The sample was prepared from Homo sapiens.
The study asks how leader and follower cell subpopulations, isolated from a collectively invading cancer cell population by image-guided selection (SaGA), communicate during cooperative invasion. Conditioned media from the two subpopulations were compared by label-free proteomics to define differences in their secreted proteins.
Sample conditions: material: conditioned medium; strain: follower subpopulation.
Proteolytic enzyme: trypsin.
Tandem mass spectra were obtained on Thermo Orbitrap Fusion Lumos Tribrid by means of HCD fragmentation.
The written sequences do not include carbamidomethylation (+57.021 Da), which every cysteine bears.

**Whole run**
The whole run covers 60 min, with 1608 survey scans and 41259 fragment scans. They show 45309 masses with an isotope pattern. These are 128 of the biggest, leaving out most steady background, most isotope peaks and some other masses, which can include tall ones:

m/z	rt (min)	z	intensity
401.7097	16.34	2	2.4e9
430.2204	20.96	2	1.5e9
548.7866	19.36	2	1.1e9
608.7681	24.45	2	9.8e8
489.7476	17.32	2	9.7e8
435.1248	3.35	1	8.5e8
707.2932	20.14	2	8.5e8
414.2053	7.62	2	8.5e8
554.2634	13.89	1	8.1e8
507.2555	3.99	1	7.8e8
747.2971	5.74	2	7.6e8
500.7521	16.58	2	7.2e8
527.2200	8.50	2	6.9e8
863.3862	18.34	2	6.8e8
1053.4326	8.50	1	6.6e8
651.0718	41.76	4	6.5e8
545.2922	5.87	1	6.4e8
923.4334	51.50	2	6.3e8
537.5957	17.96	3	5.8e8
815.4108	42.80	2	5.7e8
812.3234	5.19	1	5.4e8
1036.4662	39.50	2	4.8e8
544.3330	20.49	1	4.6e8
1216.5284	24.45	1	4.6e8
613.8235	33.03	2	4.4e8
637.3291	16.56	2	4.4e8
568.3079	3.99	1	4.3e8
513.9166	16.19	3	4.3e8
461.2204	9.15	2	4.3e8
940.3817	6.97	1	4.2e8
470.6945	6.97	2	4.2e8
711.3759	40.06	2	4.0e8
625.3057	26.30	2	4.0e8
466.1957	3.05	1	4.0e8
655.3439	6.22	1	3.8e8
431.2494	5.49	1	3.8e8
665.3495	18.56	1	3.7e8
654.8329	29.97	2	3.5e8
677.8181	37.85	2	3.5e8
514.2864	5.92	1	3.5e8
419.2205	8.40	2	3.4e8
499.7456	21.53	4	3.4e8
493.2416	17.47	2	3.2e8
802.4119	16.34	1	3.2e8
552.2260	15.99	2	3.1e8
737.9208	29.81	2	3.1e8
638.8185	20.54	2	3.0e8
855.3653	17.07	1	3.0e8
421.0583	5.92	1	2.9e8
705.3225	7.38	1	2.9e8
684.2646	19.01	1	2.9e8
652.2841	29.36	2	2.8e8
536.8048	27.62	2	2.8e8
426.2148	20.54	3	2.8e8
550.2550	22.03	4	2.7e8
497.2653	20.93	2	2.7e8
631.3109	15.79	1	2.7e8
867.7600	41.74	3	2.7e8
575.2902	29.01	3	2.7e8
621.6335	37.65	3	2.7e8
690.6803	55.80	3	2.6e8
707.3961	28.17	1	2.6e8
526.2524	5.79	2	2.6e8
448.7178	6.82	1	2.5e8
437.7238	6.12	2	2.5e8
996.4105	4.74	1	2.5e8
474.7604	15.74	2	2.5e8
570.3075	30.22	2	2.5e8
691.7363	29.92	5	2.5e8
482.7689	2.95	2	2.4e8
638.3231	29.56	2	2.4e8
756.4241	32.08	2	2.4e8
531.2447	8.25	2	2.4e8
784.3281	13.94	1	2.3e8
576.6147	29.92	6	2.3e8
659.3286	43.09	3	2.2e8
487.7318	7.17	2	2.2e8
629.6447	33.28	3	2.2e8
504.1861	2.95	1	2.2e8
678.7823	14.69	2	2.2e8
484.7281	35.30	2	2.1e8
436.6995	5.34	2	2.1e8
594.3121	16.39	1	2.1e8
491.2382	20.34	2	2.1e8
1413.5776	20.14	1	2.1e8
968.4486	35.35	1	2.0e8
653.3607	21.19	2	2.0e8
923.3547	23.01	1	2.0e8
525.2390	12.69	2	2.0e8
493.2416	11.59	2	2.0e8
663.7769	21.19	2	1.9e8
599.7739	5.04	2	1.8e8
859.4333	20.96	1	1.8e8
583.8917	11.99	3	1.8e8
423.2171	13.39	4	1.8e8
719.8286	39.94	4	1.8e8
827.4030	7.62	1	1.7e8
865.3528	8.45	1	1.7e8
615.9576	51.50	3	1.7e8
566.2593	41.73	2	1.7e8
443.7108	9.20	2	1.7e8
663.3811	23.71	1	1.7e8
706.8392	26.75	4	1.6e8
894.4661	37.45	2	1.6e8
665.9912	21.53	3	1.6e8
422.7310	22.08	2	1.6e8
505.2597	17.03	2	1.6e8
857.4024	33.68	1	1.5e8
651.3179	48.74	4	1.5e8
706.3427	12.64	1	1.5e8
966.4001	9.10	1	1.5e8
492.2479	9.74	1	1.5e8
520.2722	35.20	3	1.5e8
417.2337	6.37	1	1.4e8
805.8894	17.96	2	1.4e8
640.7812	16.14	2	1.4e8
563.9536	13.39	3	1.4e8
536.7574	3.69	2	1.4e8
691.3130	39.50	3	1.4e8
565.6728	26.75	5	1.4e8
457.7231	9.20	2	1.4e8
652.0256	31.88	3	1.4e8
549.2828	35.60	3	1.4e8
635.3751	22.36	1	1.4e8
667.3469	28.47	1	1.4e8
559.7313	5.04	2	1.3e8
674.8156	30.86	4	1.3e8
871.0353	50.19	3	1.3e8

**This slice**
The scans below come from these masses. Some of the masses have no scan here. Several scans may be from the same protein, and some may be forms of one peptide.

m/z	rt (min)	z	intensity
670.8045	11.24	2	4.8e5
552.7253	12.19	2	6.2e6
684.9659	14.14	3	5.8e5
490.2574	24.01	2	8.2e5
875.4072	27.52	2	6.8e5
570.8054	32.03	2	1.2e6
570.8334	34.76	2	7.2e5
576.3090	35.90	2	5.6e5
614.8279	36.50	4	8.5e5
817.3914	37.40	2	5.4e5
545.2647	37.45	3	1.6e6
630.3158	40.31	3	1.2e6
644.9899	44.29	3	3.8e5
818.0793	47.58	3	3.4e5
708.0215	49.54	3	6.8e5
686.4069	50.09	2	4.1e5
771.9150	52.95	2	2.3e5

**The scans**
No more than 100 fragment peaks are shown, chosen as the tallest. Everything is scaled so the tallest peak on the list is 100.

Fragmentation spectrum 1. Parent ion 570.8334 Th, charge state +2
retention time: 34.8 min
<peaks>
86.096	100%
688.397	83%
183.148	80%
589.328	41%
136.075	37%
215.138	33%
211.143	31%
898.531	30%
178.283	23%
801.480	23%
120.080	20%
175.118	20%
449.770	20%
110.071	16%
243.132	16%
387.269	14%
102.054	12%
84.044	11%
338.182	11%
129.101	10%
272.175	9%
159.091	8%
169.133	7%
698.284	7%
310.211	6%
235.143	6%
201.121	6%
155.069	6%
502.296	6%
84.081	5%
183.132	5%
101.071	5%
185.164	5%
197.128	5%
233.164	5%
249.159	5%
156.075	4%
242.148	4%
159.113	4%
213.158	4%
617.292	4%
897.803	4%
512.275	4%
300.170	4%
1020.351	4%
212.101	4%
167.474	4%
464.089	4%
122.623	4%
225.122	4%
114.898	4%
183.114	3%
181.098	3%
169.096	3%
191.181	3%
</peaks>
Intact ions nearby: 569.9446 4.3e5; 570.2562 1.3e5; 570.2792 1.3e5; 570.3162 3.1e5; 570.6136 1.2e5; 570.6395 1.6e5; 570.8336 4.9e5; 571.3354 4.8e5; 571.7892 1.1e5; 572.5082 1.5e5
Ions assigned: immonium L/I at 86.096, y(6) at 688.397, internal-PI-CO at 183.148, y(5) at 589.328, a(2) at 215.138, internal-PI at 211.143, y(8) at 898.531, y(7) at 801.480, y(1) at 175.118, y(8)++ at 449.770, b(2) at 243.132, y(3) at 387.269, immonium E at 102.054, immonium E-H2O at 84.044, internal-PIV at 310.211, y(4) at 502.296, internal-IV-CO at 185.164, internal-IV at 213.158, b(2)-H2O at 225.122
Proposed sequence: LEPIVSDVIR (prob. 99%)
From: Cochlin (COCH, O43405)

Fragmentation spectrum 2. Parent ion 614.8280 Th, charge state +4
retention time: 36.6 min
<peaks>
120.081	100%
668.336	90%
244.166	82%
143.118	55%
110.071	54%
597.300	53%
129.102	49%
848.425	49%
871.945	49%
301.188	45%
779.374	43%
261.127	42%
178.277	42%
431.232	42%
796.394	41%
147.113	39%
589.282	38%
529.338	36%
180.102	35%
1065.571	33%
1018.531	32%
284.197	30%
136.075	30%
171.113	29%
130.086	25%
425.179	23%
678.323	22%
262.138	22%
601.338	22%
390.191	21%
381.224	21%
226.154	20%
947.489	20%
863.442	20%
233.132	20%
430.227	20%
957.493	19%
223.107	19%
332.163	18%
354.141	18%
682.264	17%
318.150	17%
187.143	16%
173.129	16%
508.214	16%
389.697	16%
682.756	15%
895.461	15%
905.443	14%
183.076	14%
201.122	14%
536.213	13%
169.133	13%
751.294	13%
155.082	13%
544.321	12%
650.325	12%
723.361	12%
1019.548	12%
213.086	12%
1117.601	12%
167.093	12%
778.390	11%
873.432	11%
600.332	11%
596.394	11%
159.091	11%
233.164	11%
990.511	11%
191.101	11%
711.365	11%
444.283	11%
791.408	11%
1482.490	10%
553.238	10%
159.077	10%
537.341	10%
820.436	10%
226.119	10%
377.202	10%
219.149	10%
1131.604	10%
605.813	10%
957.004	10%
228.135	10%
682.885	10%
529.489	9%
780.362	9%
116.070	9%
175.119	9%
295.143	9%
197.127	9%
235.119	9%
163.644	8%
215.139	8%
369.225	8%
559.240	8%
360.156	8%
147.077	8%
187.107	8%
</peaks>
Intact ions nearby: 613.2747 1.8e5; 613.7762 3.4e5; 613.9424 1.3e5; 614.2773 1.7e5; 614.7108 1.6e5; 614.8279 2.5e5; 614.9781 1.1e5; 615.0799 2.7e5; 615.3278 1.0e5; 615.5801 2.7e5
Ions assigned: y(6) at 668.336, y(2) at 244.166, a(2) at 143.118, immonium H at 110.071, y(5) at 597.300, y(1)-H2O at 129.102, y(17)++ at 871.945, y(7)-NH3 at 779.374, b(4) at 431.232, y(7) at 796.394, y(1) at 147.113, y(10) at 1065.571, b(3) at 284.197, b(2) at 171.113, y(1)-NH3 at 130.086, internal-ASEH at 425.179, b(6) at 601.338, y(7)-NH3++ at 390.191, y(3) at 381.224, y(2)-H2O at 226.154, internal-ALM(ox) at 332.163, internal-SEH at 354.141, internal-M(ox)LG at 318.150, y(7)-H2O++ at 389.697, y(8) at 895.461, b(5) at 544.321, y(6)-H2O at 650.325, y(7)-H2O at 778.390, b(6)-CH4SO at 537.341, y(19)++ at 957.004, internal-GIG at 228.135
Proposed sequence: VALM(ox)LGIGTEGPHVGLVQASEHPK (prob. 99%)
From: Cochlin (COCH, O43405)

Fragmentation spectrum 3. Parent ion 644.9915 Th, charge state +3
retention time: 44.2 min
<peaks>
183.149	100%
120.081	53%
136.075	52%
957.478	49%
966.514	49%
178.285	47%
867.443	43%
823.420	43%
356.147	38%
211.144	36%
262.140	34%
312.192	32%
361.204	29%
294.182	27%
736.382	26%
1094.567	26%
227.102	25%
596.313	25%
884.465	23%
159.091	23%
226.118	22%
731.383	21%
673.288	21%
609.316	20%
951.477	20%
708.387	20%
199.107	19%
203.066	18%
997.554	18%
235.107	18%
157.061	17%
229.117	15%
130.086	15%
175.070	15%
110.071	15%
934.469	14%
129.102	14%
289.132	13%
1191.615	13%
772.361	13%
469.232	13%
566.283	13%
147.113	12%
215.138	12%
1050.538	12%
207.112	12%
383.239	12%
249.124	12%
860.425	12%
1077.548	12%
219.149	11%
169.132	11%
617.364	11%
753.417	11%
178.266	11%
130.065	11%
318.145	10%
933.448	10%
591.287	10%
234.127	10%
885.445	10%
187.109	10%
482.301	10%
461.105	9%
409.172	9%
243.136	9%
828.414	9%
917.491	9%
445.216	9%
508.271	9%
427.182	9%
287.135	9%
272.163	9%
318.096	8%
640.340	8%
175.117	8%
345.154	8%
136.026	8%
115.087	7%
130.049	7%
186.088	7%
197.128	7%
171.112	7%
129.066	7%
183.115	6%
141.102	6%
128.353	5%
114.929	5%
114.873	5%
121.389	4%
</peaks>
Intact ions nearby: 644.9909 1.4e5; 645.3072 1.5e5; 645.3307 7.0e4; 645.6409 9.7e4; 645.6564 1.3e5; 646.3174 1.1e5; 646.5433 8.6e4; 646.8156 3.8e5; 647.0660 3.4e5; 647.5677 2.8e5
Ions assigned: a(2) at 183.149, immonium F at 120.081, y(7) at 823.420, b(2) at 211.144, y(2) at 262.140, y(3) at 361.204, b(7) at 736.382, y(5) at 609.316, y(8) at 951.477, y(6) at 708.387, y(1)-NH3 at 130.086, y(8)-NH3 at 934.469, y(1)-H2O at 129.102, b(5) at 566.283, y(1) at 147.113, y(9) at 1050.538, internal-LGM(ox) at 318.145, y(4) at 508.271
Proposed sequence: PIPEELGM(ox)VQDVTFVDK (prob. 99%)
From: Cochlin (COCH, O43405)

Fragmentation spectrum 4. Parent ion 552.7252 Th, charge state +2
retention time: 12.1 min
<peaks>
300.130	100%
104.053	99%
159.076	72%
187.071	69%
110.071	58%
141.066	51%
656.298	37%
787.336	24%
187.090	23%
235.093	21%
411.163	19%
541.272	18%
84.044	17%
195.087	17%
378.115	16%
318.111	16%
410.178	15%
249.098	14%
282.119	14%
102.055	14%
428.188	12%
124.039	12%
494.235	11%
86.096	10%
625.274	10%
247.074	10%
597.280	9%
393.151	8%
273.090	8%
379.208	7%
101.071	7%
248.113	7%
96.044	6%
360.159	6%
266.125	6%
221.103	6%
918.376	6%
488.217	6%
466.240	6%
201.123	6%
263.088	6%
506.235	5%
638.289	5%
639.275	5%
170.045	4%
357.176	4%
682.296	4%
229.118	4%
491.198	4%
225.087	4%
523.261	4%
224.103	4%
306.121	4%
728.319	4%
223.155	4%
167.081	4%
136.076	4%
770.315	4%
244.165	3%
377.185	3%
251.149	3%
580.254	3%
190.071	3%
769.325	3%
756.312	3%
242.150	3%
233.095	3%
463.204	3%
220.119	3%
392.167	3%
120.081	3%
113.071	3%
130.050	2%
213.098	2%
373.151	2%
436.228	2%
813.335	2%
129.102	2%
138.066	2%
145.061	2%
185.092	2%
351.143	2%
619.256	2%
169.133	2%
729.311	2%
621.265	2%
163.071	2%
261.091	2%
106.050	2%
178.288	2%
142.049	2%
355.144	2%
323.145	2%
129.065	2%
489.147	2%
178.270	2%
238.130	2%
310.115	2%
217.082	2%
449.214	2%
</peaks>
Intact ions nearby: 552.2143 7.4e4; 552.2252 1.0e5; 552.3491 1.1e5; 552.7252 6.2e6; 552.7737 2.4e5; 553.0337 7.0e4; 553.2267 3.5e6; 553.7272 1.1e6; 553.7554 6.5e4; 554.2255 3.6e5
Ions assigned: y(3) at 300.130, immonium M at 104.053, a(2) at 159.076, b(2) at 187.071, immonium H at 110.071, y(6) at 656.298, y(7) at 787.336, internal-MM-CO at 235.093, y(4)-NH3 at 411.163, y(5) at 541.272, immonium E-H2O at 84.044, internal-HG at 195.087, internal-MMD at 378.115, b(3) at 318.111, y(4)-H2O at 410.178, y(3)-H2O at 282.119, immonium E at 102.055, y(4) at 428.188, internal-DLQH at 494.235, immonium L/I at 86.096, internal-MD at 247.074, internal-LQH at 379.208, immonium Q at 101.071, internal-MDL at 360.159, internal-QH at 266.125, y(8) at 918.376, internal-MDLQ at 488.217, internal-DL-CO at 201.123, internal-MM at 263.088, y(6)-H2O at 638.289, y(6)-NH3 at 639.275, internal-DLQ at 357.176, internal-DL at 229.118, b(9)-H2O++ at 491.198, y(5)-H2O at 523.261, y(7)-NH3 at 770.315, y(7)-H2O at 769.325, internal-LQ at 242.150, internal-EM-CO at 233.095, internal-LQHG at 436.228, y(2)-H2O at 145.061, y(2) at 163.071, internal-EM at 261.091, y(1) at 106.050, internal-QHG at 323.145, internal-QH-CO at 238.130
Proposed sequence: GEMMDLQHGS (prob. 99%)
From: L-lactate dehydrogenase A chain (LDHA, P00338) (or a close relative)

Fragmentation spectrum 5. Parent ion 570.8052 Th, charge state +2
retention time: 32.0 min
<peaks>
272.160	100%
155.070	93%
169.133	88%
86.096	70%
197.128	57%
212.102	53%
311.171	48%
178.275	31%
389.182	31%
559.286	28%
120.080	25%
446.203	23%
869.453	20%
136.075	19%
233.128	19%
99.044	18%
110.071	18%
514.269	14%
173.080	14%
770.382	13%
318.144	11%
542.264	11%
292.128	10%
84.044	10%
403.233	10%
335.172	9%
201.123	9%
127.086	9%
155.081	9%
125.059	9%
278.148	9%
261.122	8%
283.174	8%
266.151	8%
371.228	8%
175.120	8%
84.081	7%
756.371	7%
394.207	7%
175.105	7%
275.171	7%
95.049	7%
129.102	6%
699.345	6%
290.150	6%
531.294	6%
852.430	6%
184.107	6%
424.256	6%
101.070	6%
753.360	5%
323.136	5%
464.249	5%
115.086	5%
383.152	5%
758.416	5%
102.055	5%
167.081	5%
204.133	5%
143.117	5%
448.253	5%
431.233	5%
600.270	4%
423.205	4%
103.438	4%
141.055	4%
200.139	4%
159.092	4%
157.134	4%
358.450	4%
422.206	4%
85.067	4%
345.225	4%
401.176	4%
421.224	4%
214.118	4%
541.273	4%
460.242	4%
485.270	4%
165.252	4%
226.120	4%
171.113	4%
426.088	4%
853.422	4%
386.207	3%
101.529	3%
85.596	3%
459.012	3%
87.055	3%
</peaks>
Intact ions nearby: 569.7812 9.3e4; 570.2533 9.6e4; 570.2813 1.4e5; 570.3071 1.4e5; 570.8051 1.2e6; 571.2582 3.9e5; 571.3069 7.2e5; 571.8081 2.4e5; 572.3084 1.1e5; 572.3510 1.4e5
Ions assigned: y(3) at 272.160, immonium L/I at 86.096, internal-PNV at 311.171, internal-PYQ at 389.182, b(5) at 559.286, internal-GPYQ at 446.203, b(8) at 869.453, immonium Y at 136.075, b(7) at 770.382, internal-GPY at 318.144, b(5)-NH3 at 542.264, immonium Q-NH3 at 84.044, y(4) at 371.228, y(2) at 175.105, internal-PYQPNV at 699.345, a(5) at 531.294, b(8)-NH3 at 852.430, immonium Q at 101.070, b(7)-NH3 at 753.360, a(2) at 143.117, b(5)-H2O at 541.273, y(5) at 485.270, b(2) at 171.113, immonium N at 87.055
Proposed sequence: IGPYQPNVPVG (prob. 99%)
From: Matrin-3 (MATR3, P43243)

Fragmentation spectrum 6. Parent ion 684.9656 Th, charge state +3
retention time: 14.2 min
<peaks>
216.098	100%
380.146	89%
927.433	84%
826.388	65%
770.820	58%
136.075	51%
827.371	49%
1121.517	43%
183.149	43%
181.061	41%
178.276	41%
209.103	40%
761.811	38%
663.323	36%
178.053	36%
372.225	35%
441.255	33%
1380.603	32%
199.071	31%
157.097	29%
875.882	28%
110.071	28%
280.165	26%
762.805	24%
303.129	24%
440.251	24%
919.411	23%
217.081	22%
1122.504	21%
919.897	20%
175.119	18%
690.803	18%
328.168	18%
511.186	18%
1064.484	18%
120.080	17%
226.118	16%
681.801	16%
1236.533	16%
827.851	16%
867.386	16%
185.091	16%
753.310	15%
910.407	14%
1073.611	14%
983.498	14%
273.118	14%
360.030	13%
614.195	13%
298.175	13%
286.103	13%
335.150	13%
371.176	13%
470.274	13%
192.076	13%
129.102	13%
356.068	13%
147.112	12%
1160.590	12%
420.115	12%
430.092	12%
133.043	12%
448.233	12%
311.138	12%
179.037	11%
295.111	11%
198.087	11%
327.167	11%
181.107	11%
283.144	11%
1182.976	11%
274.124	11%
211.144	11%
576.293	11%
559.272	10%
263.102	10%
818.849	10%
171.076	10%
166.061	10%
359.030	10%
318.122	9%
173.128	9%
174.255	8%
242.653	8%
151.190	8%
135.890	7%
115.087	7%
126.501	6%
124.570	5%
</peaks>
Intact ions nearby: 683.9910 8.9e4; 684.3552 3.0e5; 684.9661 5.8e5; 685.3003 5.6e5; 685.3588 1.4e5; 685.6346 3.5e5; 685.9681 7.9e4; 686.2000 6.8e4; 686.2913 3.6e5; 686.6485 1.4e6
Ions assigned: b(2) at 216.098, y(7) at 927.433, y(6) at 826.388, y(13)++ at 770.820, immonium Y at 136.075, y(9) at 1121.517, internal-PL-CO at 183.149, y(13)-H2O++ at 761.811, y(5) at 663.323, y(12) at 1380.603, b(2)-NH3 at 199.071, internal-SP-CO at 157.097, y(15)++ at 875.882, immonium H at 110.071, internal-SPL-H2O at 280.165, b(3) at 303.129, y(16)++ at 919.411, y(1) at 175.119, y(12)++ at 690.803, y(8) at 1064.484, y(12)-H2O++ at 681.801, y(10) at 1236.533, internal-SP at 185.091, y(7)-NH3 at 910.407, internal-SPL at 298.175, b(3)-NH3 at 286.103, y(2) at 335.150, internal-PLC at 371.176, internal-CGSD at 420.115, immonium C(cam) at 133.043, y(3) at 448.233, b(2)-H2O at 198.087, internal-LC at 274.124, internal-PL at 211.144, y(4) at 576.293, y(4)-NH3 at 559.272, y(14)-NH3++ at 818.849, y(2)-NH3 at 318.122
Proposed sequence: SQSPLCGSDGHTYSQICR (prob. 99%)
From: Kazal-type serine protease inhibitor domain-containing protein 1 (KAZALD1, Q96I82)

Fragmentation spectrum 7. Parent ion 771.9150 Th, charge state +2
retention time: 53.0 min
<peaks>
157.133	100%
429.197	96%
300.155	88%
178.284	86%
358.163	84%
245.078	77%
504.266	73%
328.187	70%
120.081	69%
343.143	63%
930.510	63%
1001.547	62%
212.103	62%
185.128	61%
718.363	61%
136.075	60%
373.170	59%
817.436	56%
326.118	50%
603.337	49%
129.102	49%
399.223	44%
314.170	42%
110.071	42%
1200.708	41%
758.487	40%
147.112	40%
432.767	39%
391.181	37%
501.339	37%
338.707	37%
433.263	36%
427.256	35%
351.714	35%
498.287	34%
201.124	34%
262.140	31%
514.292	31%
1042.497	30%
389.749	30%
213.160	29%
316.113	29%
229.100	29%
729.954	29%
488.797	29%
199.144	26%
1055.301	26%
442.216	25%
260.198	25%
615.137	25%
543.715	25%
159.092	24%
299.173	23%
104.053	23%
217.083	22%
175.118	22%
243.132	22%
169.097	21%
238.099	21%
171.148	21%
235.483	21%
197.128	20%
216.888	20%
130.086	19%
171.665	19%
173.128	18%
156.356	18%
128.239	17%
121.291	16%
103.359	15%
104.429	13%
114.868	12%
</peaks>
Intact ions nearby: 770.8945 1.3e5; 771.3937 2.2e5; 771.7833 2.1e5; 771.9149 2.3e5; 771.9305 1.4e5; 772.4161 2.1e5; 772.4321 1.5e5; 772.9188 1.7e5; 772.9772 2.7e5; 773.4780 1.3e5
Ions assigned: a(2) at 157.133, b(4) at 429.197, b(3) at 300.155, internal-DEL at 358.163, y(4) at 504.266, internal-LVD at 328.187, y(8) at 930.510, y(9) at 1001.547, b(2) at 185.128, y(6) at 718.363, y(3)-H2O at 373.170, y(7) at 817.436, y(5) at 603.337, y(1)-H2O at 129.102, internal-ALVD at 399.223, internal-ELA at 314.170, y(1) at 147.112, y(3) at 391.181, internal-ELAL at 427.256, y(2) at 262.140, internal-ADE at 316.113, y(1)-NH3 at 130.086
Proposed sequence: LADELALVDVLEDK (prob. 50%); alternatively LADELALVDVIEDK (prob. 50%)
From: L-lactate dehydrogenase A chain (LDHA, P00338) (or a close relative)

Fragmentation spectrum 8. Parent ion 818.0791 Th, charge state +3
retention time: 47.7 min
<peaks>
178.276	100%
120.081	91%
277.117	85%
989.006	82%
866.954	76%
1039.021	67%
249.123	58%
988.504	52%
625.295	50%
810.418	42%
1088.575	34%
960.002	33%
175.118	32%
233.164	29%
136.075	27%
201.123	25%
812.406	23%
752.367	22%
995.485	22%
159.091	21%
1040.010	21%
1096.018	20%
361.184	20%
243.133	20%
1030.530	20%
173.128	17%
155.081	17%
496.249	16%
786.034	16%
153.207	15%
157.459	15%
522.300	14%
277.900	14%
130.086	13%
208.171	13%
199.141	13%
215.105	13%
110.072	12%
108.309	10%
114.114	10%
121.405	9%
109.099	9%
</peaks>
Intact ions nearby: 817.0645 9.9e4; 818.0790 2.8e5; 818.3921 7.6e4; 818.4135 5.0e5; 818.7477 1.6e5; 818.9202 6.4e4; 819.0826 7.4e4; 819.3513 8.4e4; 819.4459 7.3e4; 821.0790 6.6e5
Ions assigned: immonium F at 120.081, b(2) at 277.117, y(17)++ M+1 at 989.006, y(15)++ at 866.954, y(18)++ at 1039.021, a(2) at 249.123, y(17)++ at 988.504, y(5) at 625.295, y(14)++ at 810.418, y(19)++ at 1088.575, y(16)++ at 960.002, y(1) at 175.118, immonium Y at 136.075, internal-VT at 201.123, precursor-NH3+++ at 812.406, immonium W at 159.091, y(18)-NH3++ at 1030.530, internal-VT-CO at 173.128, y(4) at 496.249
Proposed sequence: FEVTGWLQIQAVRPSDEGTYR (prob. 90%)
From: Kazal-type serine protease inhibitor domain-containing protein 1 (KAZALD1, Q96I82)

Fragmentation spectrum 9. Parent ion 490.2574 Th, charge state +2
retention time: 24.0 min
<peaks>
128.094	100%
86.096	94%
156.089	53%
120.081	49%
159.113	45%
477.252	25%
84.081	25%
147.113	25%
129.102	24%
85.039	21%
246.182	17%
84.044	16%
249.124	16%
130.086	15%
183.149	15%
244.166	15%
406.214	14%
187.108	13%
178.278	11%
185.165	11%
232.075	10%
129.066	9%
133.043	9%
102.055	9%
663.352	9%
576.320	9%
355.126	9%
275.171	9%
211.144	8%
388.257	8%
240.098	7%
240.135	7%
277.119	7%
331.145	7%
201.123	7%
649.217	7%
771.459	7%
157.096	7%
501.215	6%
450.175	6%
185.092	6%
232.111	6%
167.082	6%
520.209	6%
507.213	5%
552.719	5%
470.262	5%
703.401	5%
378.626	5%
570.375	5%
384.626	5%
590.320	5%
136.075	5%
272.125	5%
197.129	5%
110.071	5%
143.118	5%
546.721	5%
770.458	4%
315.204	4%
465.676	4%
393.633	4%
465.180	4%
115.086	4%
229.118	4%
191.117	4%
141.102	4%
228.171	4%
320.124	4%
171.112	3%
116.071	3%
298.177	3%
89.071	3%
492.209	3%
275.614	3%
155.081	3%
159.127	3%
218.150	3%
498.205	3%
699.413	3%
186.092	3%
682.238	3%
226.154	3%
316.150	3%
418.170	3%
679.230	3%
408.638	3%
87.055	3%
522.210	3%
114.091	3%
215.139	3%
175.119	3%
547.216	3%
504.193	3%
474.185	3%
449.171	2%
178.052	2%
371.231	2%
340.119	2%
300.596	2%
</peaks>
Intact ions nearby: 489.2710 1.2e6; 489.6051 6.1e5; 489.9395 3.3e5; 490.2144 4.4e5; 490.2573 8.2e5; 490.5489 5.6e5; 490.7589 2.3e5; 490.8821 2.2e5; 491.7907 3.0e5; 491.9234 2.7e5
Ions assigned: immonium L/I at 86.096, immonium F at 120.081, immonium K-NH3 at 84.081, y(1) at 147.113, y(1)-H2O at 129.102, immonium E-H2O at 84.044, a(2) at 249.124, y(1)-NH3 at 130.086, immonium E at 102.055, y(3) at 275.171, y(4) at 388.257, b(2) at 277.119, y(2)-NH3 at 201.123, y(7) at 703.401, y(6) at 590.320, y(2) at 218.150, internal-ISD at 316.150, y(4)-NH3 at 371.231
Proposed sequence: FEISDIGAK (prob. 85%)
From: Cochlin (COCH, O43405)

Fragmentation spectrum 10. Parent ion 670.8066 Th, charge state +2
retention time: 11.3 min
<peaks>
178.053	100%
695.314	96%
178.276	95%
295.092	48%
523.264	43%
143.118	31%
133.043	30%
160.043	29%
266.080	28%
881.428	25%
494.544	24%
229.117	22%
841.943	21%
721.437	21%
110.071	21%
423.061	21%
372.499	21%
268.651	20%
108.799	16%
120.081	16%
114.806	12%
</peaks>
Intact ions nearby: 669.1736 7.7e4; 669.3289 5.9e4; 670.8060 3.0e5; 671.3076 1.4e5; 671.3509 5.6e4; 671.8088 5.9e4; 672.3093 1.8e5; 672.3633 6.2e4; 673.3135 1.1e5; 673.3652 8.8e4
Ions assigned: y(6) at 695.314, y(4) at 523.264, y(8) at 881.428, b(2) at 229.117, immonium F at 120.081
Proposed sequence: IDGSSSVGDSNFR (prob. 80%)
From: Cochlin (COCH, O43405), if the peptide is right

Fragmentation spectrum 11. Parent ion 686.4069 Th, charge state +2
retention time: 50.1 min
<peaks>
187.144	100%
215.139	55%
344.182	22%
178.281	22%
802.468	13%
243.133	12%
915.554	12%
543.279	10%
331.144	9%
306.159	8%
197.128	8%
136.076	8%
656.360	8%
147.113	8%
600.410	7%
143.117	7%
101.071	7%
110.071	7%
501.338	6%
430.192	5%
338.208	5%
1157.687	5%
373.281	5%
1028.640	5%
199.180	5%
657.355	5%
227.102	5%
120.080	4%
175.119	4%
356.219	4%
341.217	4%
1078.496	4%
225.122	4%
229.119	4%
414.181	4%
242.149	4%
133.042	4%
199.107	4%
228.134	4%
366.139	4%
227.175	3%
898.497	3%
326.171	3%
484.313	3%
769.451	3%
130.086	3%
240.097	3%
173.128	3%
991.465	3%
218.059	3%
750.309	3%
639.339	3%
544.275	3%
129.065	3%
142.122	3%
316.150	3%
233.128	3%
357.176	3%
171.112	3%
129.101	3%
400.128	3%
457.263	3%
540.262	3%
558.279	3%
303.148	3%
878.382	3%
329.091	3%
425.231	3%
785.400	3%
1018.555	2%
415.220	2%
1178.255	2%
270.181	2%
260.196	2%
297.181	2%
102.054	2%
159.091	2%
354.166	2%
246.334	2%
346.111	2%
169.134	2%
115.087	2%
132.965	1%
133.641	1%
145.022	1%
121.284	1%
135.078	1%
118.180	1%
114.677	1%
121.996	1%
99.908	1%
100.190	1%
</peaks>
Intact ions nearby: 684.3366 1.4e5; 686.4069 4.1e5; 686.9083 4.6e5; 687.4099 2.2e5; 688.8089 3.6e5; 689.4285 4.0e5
Ions assigned: a(2) at 187.144, b(2) at 215.139, b(3) at 344.182, y(7) at 802.468, internal-IE at 243.133, y(8) at 915.554, b(2)-H2O at 197.128, y(1) at 147.113, y(5) at 600.410, immonium Q at 101.071, y(4) at 501.338, internal-SDVQ at 430.192, internal-IEI-H2O at 338.208, y(10) at 1157.687, y(3) at 373.281, y(9) at 1028.640, internal-IL-CO at 199.180, internal-IEI at 356.219, internal-VQL at 341.217, internal-IE-H2O at 225.122, internal-QL at 242.149, internal-VQ at 228.134, internal-IL at 227.175, b(3)-H2O at 326.171, y(4)-NH3 at 484.313, y(1)-NH3 at 130.086, internal-LSD at 316.150, y(1)-H2O at 129.101, b(4) at 457.263, internal-LSDV at 415.220, y(2) at 260.196, immonium E at 102.054
Proposed sequence: TIEILSDVQLIK (prob. 99%)
From: Large ribosomal subunit protein uL10 (RPLP0, P05388) (or a close relative)

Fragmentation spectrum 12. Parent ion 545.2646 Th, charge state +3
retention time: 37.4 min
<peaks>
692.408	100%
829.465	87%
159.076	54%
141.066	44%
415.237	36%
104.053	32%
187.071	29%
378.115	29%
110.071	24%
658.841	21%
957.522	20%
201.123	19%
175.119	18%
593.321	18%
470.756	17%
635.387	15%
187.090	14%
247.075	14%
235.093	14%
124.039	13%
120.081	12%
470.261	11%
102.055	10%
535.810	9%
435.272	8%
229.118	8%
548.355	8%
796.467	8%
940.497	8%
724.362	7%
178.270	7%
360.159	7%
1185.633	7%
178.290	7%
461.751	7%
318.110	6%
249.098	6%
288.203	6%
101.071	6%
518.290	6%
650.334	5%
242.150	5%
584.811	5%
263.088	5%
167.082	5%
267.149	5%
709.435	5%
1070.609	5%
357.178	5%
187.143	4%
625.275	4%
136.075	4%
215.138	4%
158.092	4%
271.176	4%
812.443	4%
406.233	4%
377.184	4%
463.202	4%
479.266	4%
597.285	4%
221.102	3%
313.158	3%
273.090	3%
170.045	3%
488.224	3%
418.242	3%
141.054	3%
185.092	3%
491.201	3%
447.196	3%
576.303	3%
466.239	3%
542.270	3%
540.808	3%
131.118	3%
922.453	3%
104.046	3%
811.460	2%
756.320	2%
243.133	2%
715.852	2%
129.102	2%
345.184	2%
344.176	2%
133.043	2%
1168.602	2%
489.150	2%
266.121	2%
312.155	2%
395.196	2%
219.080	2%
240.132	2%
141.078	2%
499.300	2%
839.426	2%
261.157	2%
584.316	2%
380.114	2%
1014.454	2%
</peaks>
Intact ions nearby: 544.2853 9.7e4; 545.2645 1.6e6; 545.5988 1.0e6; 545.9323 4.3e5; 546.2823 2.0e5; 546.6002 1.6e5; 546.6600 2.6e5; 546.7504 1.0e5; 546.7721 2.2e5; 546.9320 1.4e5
Against scan 4, the neutral mass is about 529.34 Da heavier. Shared peaks include that scan's b(2) and b(3). Moved by the same mass: scan 4's y(1) to 635.387 (y(5) here), y(2) to 692.408 (y(6) here), y(3) to 829.465 (y(7) here), y(4) to 957.522 (y(8) here), y(5) to 1070.609 (y(9) here).
Ions assigned: y(6) at 692.408, y(7) at 829.465, a(2) at 159.076, y(7)++ at 415.237, immonium M at 104.053, b(2) at 187.071, internal-MMD at 378.115, immonium H at 110.071, y(11)++ at 658.841, y(8) at 957.522, internal-SL at 201.123, y(1) at 175.119, y(10)++ at 593.321, y(8)-NH3++ at 470.756, y(5) at 635.387, internal-MD at 247.075, internal-MM-CO at 235.093, immonium F at 120.081, y(8)-H2O++ at 470.261, immonium E at 102.055, y(9)++ at 535.810, y(3) at 435.272, internal-DL at 229.118, y(4) at 548.355, y(8)-NH3 at 940.497, y(12)++ at 724.362, internal-MDL at 360.159, y(10) at 1185.633, b(3) at 318.110, y(2) at 288.203, immonium Q at 101.071, y(11)-NH3++ at 650.334, internal-LQ at 242.150, y(10)-NH3++ at 584.811, internal-MM at 263.088, y(9) at 1070.609, internal-DLQ at 357.178, y(1)-NH3 at 158.092, y(2)-NH3 at 271.176, y(7)-NH3 at 812.443, y(7)-H2O++ at 406.233, y(8)++ at 479.266, y(3)-NH3 at 418.242, b(9)-H2O++ at 491.201, y(7)-H2O at 811.460, y(12)-NH3++ at 715.852, y(10)-NH3 at 1168.602, internal-MD-CO at 219.080, internal-LF at 261.157, y(10)-H2O++ at 584.316
Proposed sequence: GEMMDLQHGSLFLR (prob. 99%)
From: L-lactate dehydrogenase A chain (LDHA, P00338)

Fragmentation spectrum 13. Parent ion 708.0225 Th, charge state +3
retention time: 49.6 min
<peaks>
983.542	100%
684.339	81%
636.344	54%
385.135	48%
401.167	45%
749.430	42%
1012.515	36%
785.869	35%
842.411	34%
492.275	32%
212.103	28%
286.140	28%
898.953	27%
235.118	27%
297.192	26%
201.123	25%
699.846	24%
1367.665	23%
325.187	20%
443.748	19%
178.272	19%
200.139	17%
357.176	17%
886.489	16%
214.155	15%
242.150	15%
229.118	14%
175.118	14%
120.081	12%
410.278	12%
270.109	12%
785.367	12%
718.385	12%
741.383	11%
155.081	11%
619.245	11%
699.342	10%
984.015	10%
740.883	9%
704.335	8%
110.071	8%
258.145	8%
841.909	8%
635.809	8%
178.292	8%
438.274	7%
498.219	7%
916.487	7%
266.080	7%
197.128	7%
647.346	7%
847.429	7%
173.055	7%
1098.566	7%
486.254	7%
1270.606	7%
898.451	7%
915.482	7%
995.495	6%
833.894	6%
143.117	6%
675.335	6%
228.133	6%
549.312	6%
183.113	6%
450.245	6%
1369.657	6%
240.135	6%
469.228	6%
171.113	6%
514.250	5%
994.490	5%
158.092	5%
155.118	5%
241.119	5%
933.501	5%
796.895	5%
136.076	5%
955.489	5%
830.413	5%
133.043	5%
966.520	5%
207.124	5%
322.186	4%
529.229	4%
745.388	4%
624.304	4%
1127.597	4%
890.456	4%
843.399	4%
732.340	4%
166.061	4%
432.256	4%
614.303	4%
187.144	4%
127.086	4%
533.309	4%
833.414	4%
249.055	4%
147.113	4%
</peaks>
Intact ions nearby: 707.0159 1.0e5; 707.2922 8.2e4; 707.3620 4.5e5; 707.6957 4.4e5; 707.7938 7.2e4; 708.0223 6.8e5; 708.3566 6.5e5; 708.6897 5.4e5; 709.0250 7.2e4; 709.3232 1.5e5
Ions assigned: y(8) at 983.542, y(12)++ at 684.339, y(5) at 636.344, internal-PGDD at 385.135, b(4) at 401.167, y(6) at 749.430, y(8)++ at 492.275, b(3) at 286.140, internal-PH at 235.118, internal-IS at 201.123, y(12) at 1367.665, y(7)++ at 443.748, internal-VQ-CO at 200.139, internal-DIQ at 357.176, y(7) at 886.489, internal-IQ-CO at 214.155, internal-IQ at 242.150, internal-LD at 229.118, y(1) at 175.118, immonium F at 120.081, internal-PGD at 270.109, y(13)++ M+1 at 741.383, internal-PG at 155.081, internal-PGDDPH at 619.245, y(13)++ at 740.883, immonium H at 110.071, a(3) at 258.145, y(11)++ at 635.809, b(2) at 173.055, y(9) at 1098.566, a(5) at 486.254, y(11) at 1270.606, y(18)-NH3++ at 995.495, internal-GL-CO at 143.117, y(12)-H2O++ at 675.335, internal-VQ at 228.133, y(4) at 549.312, internal-IS-H2O at 183.113, y(3) at 450.245, internal-GL at 171.113, b(5) at 514.250, y(1)-NH3 at 158.092, y(8)-NH3 at 966.520, internal-PH-CO at 207.124, y(2) at 322.186, b(6)-H2O at 624.304, internal-PG-CO at 127.086
Proposed sequence: DGLDIQLPGDDPHISVQFR (prob. 99%)
From: Kazal-type serine protease inhibitor domain-containing protein 1 (KAZALD1, Q96I82)

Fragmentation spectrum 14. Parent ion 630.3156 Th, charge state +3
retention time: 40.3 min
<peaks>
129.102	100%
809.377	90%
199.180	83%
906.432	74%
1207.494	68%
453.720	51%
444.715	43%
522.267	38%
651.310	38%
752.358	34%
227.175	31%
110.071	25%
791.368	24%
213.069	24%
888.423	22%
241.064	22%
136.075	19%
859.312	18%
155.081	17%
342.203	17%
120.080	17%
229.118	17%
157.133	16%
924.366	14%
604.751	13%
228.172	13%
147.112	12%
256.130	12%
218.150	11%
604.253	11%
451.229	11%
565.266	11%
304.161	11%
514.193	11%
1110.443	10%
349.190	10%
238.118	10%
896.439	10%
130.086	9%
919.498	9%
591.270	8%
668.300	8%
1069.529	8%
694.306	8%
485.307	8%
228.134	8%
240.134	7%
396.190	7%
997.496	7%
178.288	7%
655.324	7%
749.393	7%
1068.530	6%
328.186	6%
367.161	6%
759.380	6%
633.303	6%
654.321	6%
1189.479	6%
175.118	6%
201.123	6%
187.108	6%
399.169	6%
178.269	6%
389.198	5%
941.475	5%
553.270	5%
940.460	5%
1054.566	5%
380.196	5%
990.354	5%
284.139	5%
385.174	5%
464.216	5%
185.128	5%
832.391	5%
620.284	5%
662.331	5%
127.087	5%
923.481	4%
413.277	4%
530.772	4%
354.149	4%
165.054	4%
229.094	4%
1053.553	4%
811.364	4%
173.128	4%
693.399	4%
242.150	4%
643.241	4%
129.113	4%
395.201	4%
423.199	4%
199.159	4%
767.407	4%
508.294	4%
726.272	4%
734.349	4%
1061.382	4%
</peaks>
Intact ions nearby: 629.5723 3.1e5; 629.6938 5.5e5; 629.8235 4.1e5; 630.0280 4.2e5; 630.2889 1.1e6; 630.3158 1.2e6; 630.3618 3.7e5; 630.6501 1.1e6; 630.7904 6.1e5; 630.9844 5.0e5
Ions assigned: y(1)-H2O at 129.102, a(2) at 199.180, y(10) at 1207.494, b(2) at 227.175, y(15)++ at 888.423, internal-LLD at 342.203, y(8) at 924.366, y(10)++ M+1 at 604.751, y(1) at 147.112, y(2) at 218.150, y(10)++ at 604.253, y(5) at 565.266, internal-PWDD at 514.193, y(9) at 1110.443, y(3) at 349.190, y(1)-NH3 at 130.086, y(11)++ at 668.300, y(6) at 694.306, internal-LDV at 328.186, b(11)-NH3++ at 654.321, y(10)-H2O at 1189.479, y(2)-NH3 at 201.123, internal-PWD at 399.169, y(4) at 464.216
Proposed sequence: ILLDVKPWDDETDMAK (prob. 99%)
From: Elongation factor 1-beta (EEF1B2, P24534)

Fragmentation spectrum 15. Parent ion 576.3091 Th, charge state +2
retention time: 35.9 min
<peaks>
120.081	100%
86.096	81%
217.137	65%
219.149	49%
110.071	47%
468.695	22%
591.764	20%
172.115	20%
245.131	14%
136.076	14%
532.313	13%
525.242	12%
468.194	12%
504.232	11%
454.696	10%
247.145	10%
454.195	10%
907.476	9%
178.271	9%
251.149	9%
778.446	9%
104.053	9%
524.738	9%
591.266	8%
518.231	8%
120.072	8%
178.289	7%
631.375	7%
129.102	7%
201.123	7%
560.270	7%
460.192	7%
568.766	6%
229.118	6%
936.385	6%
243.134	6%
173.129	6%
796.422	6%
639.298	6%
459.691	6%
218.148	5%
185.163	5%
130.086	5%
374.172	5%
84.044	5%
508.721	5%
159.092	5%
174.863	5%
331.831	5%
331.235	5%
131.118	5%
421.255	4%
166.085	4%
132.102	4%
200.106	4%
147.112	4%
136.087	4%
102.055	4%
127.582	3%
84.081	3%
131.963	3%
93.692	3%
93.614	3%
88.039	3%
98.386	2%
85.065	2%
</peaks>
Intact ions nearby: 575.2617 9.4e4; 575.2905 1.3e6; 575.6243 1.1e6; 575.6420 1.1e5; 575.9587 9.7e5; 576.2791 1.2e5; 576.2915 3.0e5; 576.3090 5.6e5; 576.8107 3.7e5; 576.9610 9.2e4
Ions assigned: immonium F at 120.081, immonium L/I at 86.096, a(2) at 217.137, internal-FV-CO at 219.149, b(2) at 245.131, y(5) at 532.313, internal-FV at 247.145, y(8) at 907.476, y(7) at 778.446, immonium M at 104.053, y(6) at 631.375, y(1)-H2O at 129.102, y(2)-NH3 at 201.123, internal-LE at 243.134, y(2) at 218.148, y(1)-NH3 at 130.086, b(3) at 374.172, immonium E-H2O at 84.044, y(3) at 331.235, y(1) at 147.112, immonium E at 102.055, immonium K-NH3 at 84.081
Proposed sequence: MLEFVSNIAK (prob. 90%)
From: Cochlin (COCH, O43405)

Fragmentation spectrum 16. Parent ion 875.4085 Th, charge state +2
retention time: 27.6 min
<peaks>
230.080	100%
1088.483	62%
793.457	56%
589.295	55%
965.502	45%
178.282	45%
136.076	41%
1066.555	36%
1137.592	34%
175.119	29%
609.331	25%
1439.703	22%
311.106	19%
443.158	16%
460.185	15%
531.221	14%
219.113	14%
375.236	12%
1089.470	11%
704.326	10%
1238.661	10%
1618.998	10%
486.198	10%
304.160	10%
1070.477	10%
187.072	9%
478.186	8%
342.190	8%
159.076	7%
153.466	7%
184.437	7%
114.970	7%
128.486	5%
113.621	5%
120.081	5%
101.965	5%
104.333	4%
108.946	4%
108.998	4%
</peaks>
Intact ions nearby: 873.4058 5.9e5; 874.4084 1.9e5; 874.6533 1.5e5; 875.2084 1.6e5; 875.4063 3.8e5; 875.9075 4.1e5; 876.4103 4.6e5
Ions assigned: y(7) at 793.457, y(9) at 965.502, immonium Y at 136.076, y(10) at 1066.555, y(11) at 1137.592, y(1) at 175.119, y(5) at 609.331, y(15) at 1439.703, b(2) at 311.106, y(3) at 375.236, internal-DA at 187.072, internal-GT at 159.076, immonium F at 120.081
Proposed sequence: YM(ox)SGGTATGDAISFTVR (prob. 99%)
From: Cochlin (COCH, O43405)

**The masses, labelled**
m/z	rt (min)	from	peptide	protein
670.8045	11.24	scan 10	IDGSSSVGDSNFR (uncertain)	COCH, if the peptide is right
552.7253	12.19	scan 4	GEMMDLQHGS	LDHA (or a close relative)
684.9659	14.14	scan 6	SQSPLCGSDGHTYSQICR	KAZALD1
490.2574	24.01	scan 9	FEISDIGAK	COCH
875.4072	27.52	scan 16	YM(ox)SGGTATGDAISFTVR	COCH
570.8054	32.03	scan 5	IGPYQPNVPVG	MATR3
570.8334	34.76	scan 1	LEPIVSDVIR	COCH
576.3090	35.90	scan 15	MLEFVSNIAK	COCH
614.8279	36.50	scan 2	VALM(ox)LGIGTEGPHVGLVQASEHPK	COCH
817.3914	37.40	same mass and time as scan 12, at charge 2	GEMMDLQHGSLFLR	LDHA
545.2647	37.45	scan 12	GEMMDLQHGSLFLR	LDHA
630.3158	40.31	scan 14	ILLDVKPWDDETDMAK	EEF1B2
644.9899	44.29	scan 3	PIPEELGM(ox)VQDVTFVDK	COCH
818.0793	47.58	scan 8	FEVTGWLQIQAVRPSDEGTYR	KAZALD1
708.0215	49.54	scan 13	DGLDIQLPGDDPHISVQFR	KAZALD1
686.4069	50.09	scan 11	TIEILSDVQLIK	RPLP0 (or a close relative)
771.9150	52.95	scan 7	LADELALVDVLEDK (I or L uncertain)	LDHA (or a close relative)

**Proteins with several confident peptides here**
- Scans 1, 2, 3, 9, 15 and 16: 6 peptides of Cochlin (COCH, O43405). These scans cover residues 191-214, 304-320, 386-395, 397-405, 439-455 and 530-539 of its 550 residues. Scan 10 may belong here too.
- Scans 4, 7 and 12: 3 peptides of L-lactate dehydrogenase A chain (LDHA, P00338). These scans cover residues 44-57 and 60-73 of its 332 residues. 2 of the peptides could also come from a close relative.
- Scans 6, 8 and 13: 3 peptides of Kazal-type serine protease inhibitor domain-containing protein 1 (KAZALD1, Q96I82). These scans cover residues 130-147, 208-226 and 232-252 of its 304 residues.